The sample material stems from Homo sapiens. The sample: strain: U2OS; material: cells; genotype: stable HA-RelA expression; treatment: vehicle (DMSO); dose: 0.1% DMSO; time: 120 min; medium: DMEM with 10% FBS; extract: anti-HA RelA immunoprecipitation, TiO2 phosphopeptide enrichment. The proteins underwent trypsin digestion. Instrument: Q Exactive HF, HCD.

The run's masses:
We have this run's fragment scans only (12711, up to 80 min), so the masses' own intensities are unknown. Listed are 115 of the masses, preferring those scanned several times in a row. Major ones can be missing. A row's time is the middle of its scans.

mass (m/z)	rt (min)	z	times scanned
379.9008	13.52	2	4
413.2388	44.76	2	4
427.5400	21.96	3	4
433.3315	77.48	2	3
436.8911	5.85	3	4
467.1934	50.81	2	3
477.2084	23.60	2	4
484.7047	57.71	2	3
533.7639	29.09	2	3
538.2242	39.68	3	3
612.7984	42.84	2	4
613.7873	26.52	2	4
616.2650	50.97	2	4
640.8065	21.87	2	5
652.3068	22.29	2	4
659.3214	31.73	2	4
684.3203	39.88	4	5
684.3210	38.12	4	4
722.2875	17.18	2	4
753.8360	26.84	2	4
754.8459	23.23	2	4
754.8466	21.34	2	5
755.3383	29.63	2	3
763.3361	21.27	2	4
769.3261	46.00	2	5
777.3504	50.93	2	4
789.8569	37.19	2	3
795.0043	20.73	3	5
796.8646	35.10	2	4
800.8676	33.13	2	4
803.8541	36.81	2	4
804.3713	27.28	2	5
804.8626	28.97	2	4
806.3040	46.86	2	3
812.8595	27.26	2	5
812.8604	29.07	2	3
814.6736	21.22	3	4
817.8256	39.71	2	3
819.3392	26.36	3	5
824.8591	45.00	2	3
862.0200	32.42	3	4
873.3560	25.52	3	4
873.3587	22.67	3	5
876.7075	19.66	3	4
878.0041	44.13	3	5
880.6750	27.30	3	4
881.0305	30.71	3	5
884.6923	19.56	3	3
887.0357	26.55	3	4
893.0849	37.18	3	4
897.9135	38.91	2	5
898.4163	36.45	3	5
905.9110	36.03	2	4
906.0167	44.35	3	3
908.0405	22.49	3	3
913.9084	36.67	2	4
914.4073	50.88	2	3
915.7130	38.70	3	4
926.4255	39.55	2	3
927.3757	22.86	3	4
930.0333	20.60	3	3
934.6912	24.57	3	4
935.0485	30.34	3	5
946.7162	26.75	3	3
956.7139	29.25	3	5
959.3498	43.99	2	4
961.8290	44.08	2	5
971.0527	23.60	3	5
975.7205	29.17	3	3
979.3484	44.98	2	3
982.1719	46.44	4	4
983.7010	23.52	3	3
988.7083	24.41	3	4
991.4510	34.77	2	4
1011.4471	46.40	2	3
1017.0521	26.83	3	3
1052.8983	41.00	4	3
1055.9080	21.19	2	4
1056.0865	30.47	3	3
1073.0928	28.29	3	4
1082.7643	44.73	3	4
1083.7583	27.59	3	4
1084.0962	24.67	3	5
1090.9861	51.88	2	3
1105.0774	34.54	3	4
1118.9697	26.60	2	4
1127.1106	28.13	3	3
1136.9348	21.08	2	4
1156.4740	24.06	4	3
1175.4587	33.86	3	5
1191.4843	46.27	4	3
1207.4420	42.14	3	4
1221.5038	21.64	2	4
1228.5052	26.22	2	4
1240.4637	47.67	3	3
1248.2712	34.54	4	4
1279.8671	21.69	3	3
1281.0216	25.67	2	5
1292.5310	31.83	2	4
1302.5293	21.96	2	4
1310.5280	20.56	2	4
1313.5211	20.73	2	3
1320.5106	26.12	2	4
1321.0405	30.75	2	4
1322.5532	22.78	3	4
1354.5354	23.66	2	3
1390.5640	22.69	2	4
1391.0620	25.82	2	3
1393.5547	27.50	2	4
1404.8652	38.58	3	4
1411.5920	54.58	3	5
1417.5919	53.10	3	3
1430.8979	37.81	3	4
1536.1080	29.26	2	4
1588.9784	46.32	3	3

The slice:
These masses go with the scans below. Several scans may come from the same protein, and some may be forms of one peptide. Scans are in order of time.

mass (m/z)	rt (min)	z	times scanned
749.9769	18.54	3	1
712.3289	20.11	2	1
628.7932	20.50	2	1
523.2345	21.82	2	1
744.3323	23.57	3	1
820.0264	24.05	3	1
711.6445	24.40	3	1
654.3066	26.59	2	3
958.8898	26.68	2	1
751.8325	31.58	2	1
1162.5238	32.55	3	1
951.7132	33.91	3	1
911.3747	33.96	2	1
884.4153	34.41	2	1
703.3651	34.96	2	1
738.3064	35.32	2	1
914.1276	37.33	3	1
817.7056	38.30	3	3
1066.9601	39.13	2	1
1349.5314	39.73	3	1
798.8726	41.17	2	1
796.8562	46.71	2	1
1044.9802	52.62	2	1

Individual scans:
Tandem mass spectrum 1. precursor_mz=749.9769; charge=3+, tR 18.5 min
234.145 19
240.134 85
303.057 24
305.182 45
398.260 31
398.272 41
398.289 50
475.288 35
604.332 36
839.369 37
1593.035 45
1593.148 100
Match: EKTDDTS(+79.97)GEDNDEKEAVASK (30%) / EKTDDT(+79.97)SGEDNDEKEAVASK (15%) / EKT(+79.97)DDTSGEDNDEKEAVASK (10%)
Source protein: Nuclear receptor corepressor 2 (NCOR2, Q9Y618), if the peptide is right
What each peak is, assuming the first:
234.145: y2
240.134: b2-H2O
305.182: y3
475.288: y5
604.332: y6

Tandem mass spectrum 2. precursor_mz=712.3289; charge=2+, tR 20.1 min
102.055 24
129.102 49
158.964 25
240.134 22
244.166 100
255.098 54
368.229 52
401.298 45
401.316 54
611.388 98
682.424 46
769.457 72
Match: (+42.01)-TENS(+79.97)TSAPAAKPK (45%) / (+42.01)-T(+79.97)ENSTSAPAAKPK (35%) / (+42.01)-TENST(+79.97)SAPAAKPK (10%)
Source protein: Histone H1.0 (H1-0, P07305)
What each peak is, assuming the first:
102.055: Imm-E
129.102: y1-H2O
240.134: internal APA
244.166: y2
255.098: b2-H2O
368.229: internal PAAK
611.388: y6
682.424: y7
769.457: y8

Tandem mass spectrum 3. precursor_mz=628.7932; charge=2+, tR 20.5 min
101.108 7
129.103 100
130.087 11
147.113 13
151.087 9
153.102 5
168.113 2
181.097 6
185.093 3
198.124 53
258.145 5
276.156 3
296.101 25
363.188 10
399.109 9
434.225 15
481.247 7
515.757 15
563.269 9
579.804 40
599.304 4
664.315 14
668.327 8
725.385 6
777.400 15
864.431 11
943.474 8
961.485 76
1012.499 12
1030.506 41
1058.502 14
Match: KS(+79.97)PSLTEASEK (99%)
Source protein: DNA cross-link repair 1A protein (DCLRE1A, Q6PJP8)
What each peak is:
101.108: a1
129.103: y1-H2O
130.087: y1-NH3
147.113: y1
185.093: internal PS
198.124: b2-H3PO4
258.145: y2-H2O
276.156: y2
296.101: b2
363.188: y3
434.225: y4
481.247: y9++
515.757: y10-H3PO4++
563.269: y5
579.804: p-H3PO4++
599.304: internal PSLTEA
664.315: y6
725.385: b7-H3PO4
777.400: y7
864.431: y8
943.474: y9-H2O
961.485: y9
1012.499: b10-H3PO4
1030.506: y10-H3PO4

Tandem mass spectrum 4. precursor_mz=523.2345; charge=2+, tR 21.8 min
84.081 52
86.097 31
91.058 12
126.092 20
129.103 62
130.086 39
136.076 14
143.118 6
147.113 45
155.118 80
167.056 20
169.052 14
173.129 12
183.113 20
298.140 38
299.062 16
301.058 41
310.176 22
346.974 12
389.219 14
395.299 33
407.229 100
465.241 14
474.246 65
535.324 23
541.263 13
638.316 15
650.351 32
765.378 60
Match: S(+79.97)LDDKPYK (99%)
Source protein: Zinc finger protein 22 (ZNF22, P17026)
What each peak is:
84.081: Imm-K-NH3
86.097: Imm-L/I
129.103: y1-H2O
130.086: y1-NH3
136.076: Imm-Y
147.113: y1
183.113: b2-H3PO4
298.140: b3-H3PO4
310.176: y2
389.219: y3-H2O
407.229: y3
474.246: p-H3PO4++
535.324: y4
541.263: b5-H3PO4
638.316: b6-H3PO4
650.351: y5
765.378: y6

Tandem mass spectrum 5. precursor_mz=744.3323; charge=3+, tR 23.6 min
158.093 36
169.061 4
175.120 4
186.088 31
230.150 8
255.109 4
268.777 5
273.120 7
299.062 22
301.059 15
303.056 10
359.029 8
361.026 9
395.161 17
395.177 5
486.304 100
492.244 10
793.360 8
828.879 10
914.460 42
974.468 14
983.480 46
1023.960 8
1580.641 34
Match: NASSSQASTSTKS(+79.97)PSEDPLTR (90%)
Source protein: Melanoma-associated antigen B2 (MAGEB2, O15479)
What each peak is:
158.093: a2
169.061: b2-NH3
175.120: y1
186.088: b2
230.150: internal TK
255.109: b3-H2O
273.120: b3
486.304: y4
492.244: y9-H3PO4++
793.360: y14++
828.879: y15++
914.460: y8
974.468: y19-H3PO4++
983.480: y9-H3PO4

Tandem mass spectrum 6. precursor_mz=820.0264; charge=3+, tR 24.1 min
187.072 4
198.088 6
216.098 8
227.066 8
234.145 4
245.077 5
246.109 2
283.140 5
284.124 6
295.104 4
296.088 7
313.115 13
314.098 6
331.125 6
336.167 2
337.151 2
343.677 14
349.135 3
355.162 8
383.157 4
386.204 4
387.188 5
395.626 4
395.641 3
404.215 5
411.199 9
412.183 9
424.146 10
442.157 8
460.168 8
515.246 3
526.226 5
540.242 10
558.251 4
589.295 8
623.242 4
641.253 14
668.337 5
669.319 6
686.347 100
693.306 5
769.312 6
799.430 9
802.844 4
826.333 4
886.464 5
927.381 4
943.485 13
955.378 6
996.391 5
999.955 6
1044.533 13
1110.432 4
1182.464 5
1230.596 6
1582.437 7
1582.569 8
Match: EDSQPGEQNDQGETGSLPGQQEK (90%)
Source protein: Zinc finger and BTB domain-containing protein 40 (ZBTB40, Q9NUA8)
What each peak is:
187.072: internal GE
198.088: internal SQ-H2O
216.098: internal SQ
227.066: b2-H2O
245.077: b2
246.109: internal TGS
283.140: internal QPG
284.124: internal PGE
313.115: internal DSQ-H2O
314.098: b3-H2O
331.125: internal DSQ
343.677: y6++
386.204: y3-H2O
387.188: y3-NH3
404.215: y3
411.199: internal PGQQ
412.183: internal QPGE
442.157: b4-H2O
460.168: b4
515.246: y4-NH3
526.226: internal PGEQN
540.242: internal PGQQE
589.295: y5
641.253: internal PGEQND
668.337: y6-H2O
669.319: y6-NH3
686.347: y6
799.430: y7
886.464: y8
943.485: y9
999.955: y19++
1044.533: y10
1230.596: y12

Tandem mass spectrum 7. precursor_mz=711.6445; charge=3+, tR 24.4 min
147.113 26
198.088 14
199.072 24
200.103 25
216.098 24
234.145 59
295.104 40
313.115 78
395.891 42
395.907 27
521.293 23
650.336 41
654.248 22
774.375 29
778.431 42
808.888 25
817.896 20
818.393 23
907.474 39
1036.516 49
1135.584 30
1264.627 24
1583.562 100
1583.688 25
Match: QSNASS(+79.97)DVEVEEKETSVSK (90%) / QSNAS(+79.97)SDVEVEEKETSVSK (5%)
Source protein: PC4 and SFRS1-interacting protein (PSIP1, O75475)
What each peak is, assuming the first:
147.113: y1
198.088: b2-H2O
199.072: b2-NH3
216.098: b2
234.145: y2
313.115: b3-NH3
521.293: y5
650.336: y6
774.375: y14-H3PO4++
778.431: y7
817.896: y15-H3PO4++
818.393: y15-H3PO4++ 13C
907.474: y8
1036.516: y9
1135.584: y10
1264.627: y11

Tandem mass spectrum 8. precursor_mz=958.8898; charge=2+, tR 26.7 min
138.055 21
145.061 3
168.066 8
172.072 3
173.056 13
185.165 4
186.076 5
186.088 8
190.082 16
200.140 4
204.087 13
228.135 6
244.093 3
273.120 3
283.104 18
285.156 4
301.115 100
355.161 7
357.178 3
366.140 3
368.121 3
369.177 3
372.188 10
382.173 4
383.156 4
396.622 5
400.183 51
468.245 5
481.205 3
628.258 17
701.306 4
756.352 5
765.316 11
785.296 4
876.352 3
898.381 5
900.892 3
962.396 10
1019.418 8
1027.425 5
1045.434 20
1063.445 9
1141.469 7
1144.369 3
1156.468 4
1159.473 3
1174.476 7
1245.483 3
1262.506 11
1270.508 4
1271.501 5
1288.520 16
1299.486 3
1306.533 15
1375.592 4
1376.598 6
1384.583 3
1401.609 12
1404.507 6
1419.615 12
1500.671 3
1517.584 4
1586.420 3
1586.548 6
Match: DGQVINETS(+79.97)QHHDDLE (90%) / DGQVINET(+79.97)SQHHDDLE (10%)
Source protein: Vimentin (VIM, P08670)
What each peak is, assuming the first:
145.061: a2
173.056: b2
186.088: internal GQ
200.140: internal QV-CO
228.135: internal QV
244.093: internal NE
273.120: a3
283.104: b3-H2O
285.156: internal GQV
301.115: b3
357.178: internal INE
368.121: internal HDD
372.188: a4
382.173: b4-H2O
383.156: b4-NH3
400.183: b4
481.205: internal HDDL
628.258: y5
756.352: b7
765.316: y6
876.352: y7-NH3
962.396: y8-H3PO4
1063.445: y9-H3PO4
1271.501: b11-H2O
1306.533: y11-H3PO4
1404.507: y11
1419.615: y12-H3PO4
1517.584: y12

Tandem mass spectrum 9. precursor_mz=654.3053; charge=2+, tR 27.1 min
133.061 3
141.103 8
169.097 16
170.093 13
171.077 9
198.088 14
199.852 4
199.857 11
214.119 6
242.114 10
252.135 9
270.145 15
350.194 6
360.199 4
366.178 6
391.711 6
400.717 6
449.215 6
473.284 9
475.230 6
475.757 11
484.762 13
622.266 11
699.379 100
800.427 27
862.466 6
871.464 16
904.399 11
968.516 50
Match: TS(+79.97)APATPEIQGR (65%) / T(+79.97)SAPATPEIQGR (35%)
Source protein: Innate immunity activator protein (INAVA, Q3KP66)
What each peak is, assuming the first:
141.103: internal AP-CO
169.097: internal AP
171.077: b2-H3PO4
242.114: b3-H3PO4
252.135: internal PAT-H2O
270.145: internal PAT
350.194: y6++
360.199: y3
391.711: y7-H2O++
400.717: y7++
473.284: y4
475.757: y9-H2O++
484.762: y9++
699.379: y6
800.427: y7
871.464: y8
968.516: y9

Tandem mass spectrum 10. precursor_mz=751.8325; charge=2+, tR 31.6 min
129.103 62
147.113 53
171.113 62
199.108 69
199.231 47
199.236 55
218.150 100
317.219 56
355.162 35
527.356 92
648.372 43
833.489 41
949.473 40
Match: TPTSS(+79.97)PASS(+79.97)PLVAK (30%) / TPTS(+79.97)SPASS(+79.97)PLVAK (15%) / TPT(+79.97)SSPASS(+79.97)PLVAK (10%) / TPTSS(+79.97)PAS(+79.97)SPLVAK (10%)
Source protein: Ribosomal RNA processing protein 1 homolog B (RRP1B, Q14684), if the peptide is right
What each peak is, assuming the first:
129.103: y1-H2O
147.113: y1
171.113: a2
199.108: b2
218.150: y2
317.219: y3
527.356: y5
949.473: y9

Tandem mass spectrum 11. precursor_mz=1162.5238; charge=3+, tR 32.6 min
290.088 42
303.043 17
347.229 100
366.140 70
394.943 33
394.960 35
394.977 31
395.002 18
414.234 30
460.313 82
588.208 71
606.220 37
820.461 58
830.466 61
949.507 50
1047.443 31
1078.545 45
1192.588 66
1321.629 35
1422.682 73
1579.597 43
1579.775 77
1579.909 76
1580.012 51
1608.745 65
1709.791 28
Match: TESGC(+57.02)APTSGVTQTNGNNTGETENEESC(+57.02)LLISK (90%)
Source protein: E3 ubiquitin-protein ligase RNF168 (RNF168, Q8IYW5)
What each peak is:
347.229: y3
460.313: y4
588.208: b6-H2O
606.220: b6
820.461: y7
949.507: y8
1047.443: b11
1078.545: y9
1192.588: y10
1321.629: y11
1422.682: y12
1608.745: y14
1709.791: y15

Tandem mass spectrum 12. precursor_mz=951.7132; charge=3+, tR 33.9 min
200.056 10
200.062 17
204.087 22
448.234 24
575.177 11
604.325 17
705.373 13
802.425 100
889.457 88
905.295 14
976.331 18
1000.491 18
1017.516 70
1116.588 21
Match: M(+15.99)GS(+79.97)DGESDQASGTSSDEVQSPTGVC(+57.02)LR (50%) / M(+15.99)GSDGES(+79.97)DQASGTSSDEVQSPTGVC(+57.02)LR (30%)
Source protein: Isoform 2 of Cyclin-dependent kinase 17 (CDK17, Q00537-2) (or a close relative), if the peptide is right
What each peak is, assuming the first:
448.234: y3
575.177: b6-H3PO4
604.325: y5
705.373: y6
802.425: y7
889.457: y8
905.295: b9-H3PO4
976.331: b10-H3PO4
1000.491: y9-NH3
1017.516: y9
1116.588: y10

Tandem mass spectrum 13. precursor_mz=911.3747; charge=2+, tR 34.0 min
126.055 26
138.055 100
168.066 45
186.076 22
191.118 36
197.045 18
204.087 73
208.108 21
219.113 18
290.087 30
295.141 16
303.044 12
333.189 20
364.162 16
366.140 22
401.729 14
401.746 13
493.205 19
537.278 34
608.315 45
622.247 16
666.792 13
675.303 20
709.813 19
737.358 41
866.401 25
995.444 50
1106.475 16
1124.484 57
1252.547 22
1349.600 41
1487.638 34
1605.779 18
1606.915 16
Match: AFSS(+79.97)PQEEEEAGFTGR (95%)
Source protein: Elongin-A (ELOA, Q14241)
What each peak is:
191.118: a2
219.113: b2
333.189: y3
537.278: y5
608.315: y6
666.792: y12-NH3++
675.303: y12++
709.813: y13-H3PO4++
737.358: y7
866.401: y8
995.444: y9
1106.475: y10-H2O
1124.484: y10
1252.547: y11
1349.600: y12

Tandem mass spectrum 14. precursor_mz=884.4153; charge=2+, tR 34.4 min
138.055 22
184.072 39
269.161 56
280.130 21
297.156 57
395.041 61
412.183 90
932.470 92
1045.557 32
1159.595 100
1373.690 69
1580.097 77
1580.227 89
Match: S(+79.97)NIDVNINSQEEVVK (90%)
Source protein: Band 4.1-like protein 5 (EPB41L5, Q9HCM4)
What each peak is:
184.072: b2-H3PO4
297.156: b3-H3PO4
412.183: b4-H3PO4
932.470: y8
1045.557: y9
1159.595: y10
1373.690: y12

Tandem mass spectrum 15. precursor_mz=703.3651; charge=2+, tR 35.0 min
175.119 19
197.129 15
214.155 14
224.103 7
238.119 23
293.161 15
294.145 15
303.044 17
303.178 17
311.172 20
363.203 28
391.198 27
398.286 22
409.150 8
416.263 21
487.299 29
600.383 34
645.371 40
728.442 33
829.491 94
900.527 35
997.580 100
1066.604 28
Match: QLS(+79.97)PATQLAIQR (99%)
Source protein: Uncharacterized protein C14orf93 (C14orf93, Q9H972)
What each peak is:
175.119: y1
214.155: a2
303.178: y2
311.172: b3-H3PO4
409.150: b3
416.263: y3
487.299: y4
600.383: y5
728.442: y6
829.491: y7
900.527: y8
997.580: y9
1066.604: y10-H3PO4

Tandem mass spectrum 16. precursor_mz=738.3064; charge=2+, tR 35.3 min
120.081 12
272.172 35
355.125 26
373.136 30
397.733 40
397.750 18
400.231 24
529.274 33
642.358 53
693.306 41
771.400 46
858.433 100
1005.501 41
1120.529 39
Match: SS(+79.97)TDFSELEQPR (50%) / S(+79.97)STDFSELEQPR (45%) / SST(+79.97)DFSELEQPR (5%)
Source protein: Leucine zipper protein 1 (LUZP1, Q86V48)
What each peak is, assuming the first:
120.081: Imm-F
272.172: y2
373.136: b4-H3PO4
400.231: y3
529.274: y4
642.358: y5
771.400: y6
858.433: y7
1005.501: y8
1120.529: y9

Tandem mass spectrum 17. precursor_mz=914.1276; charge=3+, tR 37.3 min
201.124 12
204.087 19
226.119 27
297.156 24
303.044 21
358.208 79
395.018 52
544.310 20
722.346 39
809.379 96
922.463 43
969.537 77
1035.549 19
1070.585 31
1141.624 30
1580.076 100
Match: LSVGAVS(+79.97)SKPTT(+79.97)PTIATPQTVSVPNK (15%) / LSVGAVSS(+79.97)KPTT(+79.97)PTIATPQTVSVPNK (10%) / LSVGAVS(+79.97)S(+79.97)KPTTPTIATPQTVSVPNK (5%) / LSVGAVSSKPTT(+79.97)PT(+79.97)IATPQTVSVPNK (5%)
Source protein: Transcription initiation factor TFIID subunit 9B (TAF9B, Q9HBM6), if the peptide is right
What each peak is, assuming the first:
201.124: b2
358.208: y3
544.310: y5
969.537: y9
1070.585: y10
1141.624: y11

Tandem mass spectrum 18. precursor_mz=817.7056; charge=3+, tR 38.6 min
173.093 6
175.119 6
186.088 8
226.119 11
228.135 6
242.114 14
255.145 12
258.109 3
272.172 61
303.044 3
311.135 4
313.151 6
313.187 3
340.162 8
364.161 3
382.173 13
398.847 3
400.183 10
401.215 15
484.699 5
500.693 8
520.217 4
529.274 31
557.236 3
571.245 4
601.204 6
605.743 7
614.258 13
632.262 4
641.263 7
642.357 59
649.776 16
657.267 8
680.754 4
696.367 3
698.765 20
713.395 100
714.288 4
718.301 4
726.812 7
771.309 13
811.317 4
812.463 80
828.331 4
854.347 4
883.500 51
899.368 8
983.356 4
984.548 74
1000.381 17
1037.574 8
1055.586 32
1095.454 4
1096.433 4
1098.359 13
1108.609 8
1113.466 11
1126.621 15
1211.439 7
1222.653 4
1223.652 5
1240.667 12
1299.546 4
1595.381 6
Match: no confident match

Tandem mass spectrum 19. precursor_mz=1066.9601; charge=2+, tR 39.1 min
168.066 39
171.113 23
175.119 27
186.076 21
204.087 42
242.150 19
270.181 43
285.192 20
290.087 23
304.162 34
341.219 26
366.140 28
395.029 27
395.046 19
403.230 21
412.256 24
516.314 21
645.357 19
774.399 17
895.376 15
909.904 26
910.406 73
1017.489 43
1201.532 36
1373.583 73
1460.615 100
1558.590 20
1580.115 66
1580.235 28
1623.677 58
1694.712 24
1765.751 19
Match: GLVAAYSGDS(+79.97)DNEEELVER (99%)
Source protein: RNA-binding protein 5 (RBM5, P52756)
What each peak is:
171.113: b2
175.119: y1
242.150: internal VAA
270.181: b3
304.162: y2
341.219: b4
403.230: y3
412.256: b5
516.314: y4
645.357: y5
774.399: y6
1017.489: y8
1201.532: y10-H3PO4
1373.583: y12-H3PO4
1460.615: y13-H3PO4
1558.590: y13
1623.677: y14-H3PO4
1694.712: y15-H3PO4
1765.751: y16-H3PO4

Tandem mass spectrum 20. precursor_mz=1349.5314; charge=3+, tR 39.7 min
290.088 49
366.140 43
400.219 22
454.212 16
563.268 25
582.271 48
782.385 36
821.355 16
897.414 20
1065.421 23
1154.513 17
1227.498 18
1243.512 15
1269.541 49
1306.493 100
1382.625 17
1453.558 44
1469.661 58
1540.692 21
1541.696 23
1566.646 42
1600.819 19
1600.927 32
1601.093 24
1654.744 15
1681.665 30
Match: unknown

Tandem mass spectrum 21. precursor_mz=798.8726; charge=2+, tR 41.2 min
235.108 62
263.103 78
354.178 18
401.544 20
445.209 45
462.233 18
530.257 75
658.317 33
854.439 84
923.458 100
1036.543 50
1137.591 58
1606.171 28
Match: DFVTIS(+79.97)PVQPEER (99%)
Source protein: ATP-dependent DNA helicase PIF1 (PIF1, Q9H611)
What each peak is:
235.108: a2
263.103: b2
445.209: b4-H2O
462.233: y8-H3PO4++
530.257: y4
658.317: y5
854.439: y7
923.458: y8-H3PO4
1036.543: y9-H3PO4
1137.591: y10-H3PO4

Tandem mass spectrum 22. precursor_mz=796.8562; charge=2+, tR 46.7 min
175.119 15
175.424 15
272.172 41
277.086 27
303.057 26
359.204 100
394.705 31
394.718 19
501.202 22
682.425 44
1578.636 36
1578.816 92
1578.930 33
Match: (-17.03)-QLEM(+15.99)ENS(+79.97)PLLSPR (90%)
Source protein: Band 4.1-like protein 5 (EPB41L5, Q9HCM4)
What each peak is:
175.119: y1
272.172: y2
277.086: internal EM(+15.99)
359.204: y3
501.202: b4
682.425: y6

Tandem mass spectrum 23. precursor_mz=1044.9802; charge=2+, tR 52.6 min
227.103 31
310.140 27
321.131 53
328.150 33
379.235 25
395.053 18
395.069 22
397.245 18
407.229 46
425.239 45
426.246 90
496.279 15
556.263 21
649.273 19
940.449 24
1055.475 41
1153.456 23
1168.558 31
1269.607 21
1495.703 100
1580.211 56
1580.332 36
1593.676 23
Match: (-17.03)-QISLAPETLDSSGDVS(+79.97)PGPR (80%) / (-17.03)-QISLAPETLDSS(+79.97)GDVSPGPR (5%) / (-17.03)-QISLAPETLDS(+79.97)SGDVSPGPR (5%)
Source protein: Rho guanine nucleotide exchange factor 40 (ARHGEF40, Q8TER5)
What each peak is, assuming the first:
227.103: internal PE
310.140: internal PET-H2O
328.150: internal PET
397.245: a4
407.229: b4-H2O
425.239: b4
426.246: y4
496.279: b5
556.263: internal PETLD
940.449: y10-H3PO4
1055.475: y11-H3PO4
1153.456: y11
1168.558: y12-H3PO4
1269.607: y13-H3PO4
1495.703: y15-H3PO4
1593.676: y15

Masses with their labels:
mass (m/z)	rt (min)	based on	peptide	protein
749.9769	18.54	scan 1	EKTDDTS(+79.97)GEDNDEKEAVASK (only a guess)	NCOR2, if the peptide is right
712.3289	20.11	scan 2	(+42.01)-TENS(+79.97)TSAPAAKPK (site uncertain)	H1-0
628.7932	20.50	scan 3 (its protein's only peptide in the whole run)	KS(+79.97)PSLTEASEK	DCLRE1A (rests on one peptide)
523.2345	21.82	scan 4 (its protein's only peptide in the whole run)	S(+79.97)LDDKPYK	ZNF22 (rests on one peptide)
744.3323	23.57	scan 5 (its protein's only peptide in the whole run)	NASSSQASTSTKS(+79.97)PSEDPLTR	MAGEB2 (rests on one peptide)
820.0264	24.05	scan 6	EDSQPGEQNDQGETGSLPGQQEK	ZBTB40
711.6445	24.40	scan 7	QSNASS(+79.97)DVEVEEKETSVSK (site uncertain)	PSIP1
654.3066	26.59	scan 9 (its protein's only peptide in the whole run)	TS(+79.97)APATPEIQGR (site uncertain)	INAVA (rests on one peptide)
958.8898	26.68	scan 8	DGQVINETS(+79.97)QHHDDLE (site uncertain)	VIM
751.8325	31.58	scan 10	TPTSS(+79.97)PASS(+79.97)PLVAK (only a guess)	RRP1B, if the peptide is right
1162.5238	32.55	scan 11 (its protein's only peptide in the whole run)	TESGC(+57.02)APTSGVTQTNGNNTGETENEESC(+57.02)LLISK	RNF168 (rests on one peptide)
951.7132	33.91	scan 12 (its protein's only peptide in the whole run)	M(+15.99)GS(+79.97)DGESDQASGTSSDEVQSPTGVC(+57.02)LR (only a guess)	CDK17 (or a close relative), if the peptide is right (rests on one peptide)
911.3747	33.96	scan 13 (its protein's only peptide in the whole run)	AFSS(+79.97)PQEEEEAGFTGR	ELOA (rests on one peptide)
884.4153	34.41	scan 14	S(+79.97)NIDVNINSQEEVVK	EPB41L5
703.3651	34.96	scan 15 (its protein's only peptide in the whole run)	QLS(+79.97)PATQLAIQR	C14orf93 (rests on one peptide)
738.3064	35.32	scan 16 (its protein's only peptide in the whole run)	SS(+79.97)TDFSELEQPR (site uncertain)	LUZP1 (rests on one peptide)
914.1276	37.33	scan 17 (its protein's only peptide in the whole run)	LSVGAVS(+79.97)SKPTT(+79.97)PTIATPQTVSVPNK (only a guess)	TAF9B, if the peptide is right (rests on one peptide)
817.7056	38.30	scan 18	unassigned	-
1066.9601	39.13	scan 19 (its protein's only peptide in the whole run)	GLVAAYSGDS(+79.97)DNEEELVER	RBM5 (rests on one peptide)
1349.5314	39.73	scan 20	unassigned	-
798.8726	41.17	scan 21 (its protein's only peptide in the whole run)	DFVTIS(+79.97)PVQPEER	PIF1 (rests on one peptide)
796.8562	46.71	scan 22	(-17.03)-QLEM(+15.99)ENS(+79.97)PLLSPR	EPB41L5
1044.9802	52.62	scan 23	(-17.03)-QISLAPETLDSSGDVS(+79.97)PGPR (site uncertain)	ARHGEF40

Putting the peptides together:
- Scans 14 and 22: 2 peptides of Band 4.1-like protein 5 (EPB41L5, Q9HCM4). These scans cover residues 511-538 of its 733 residues.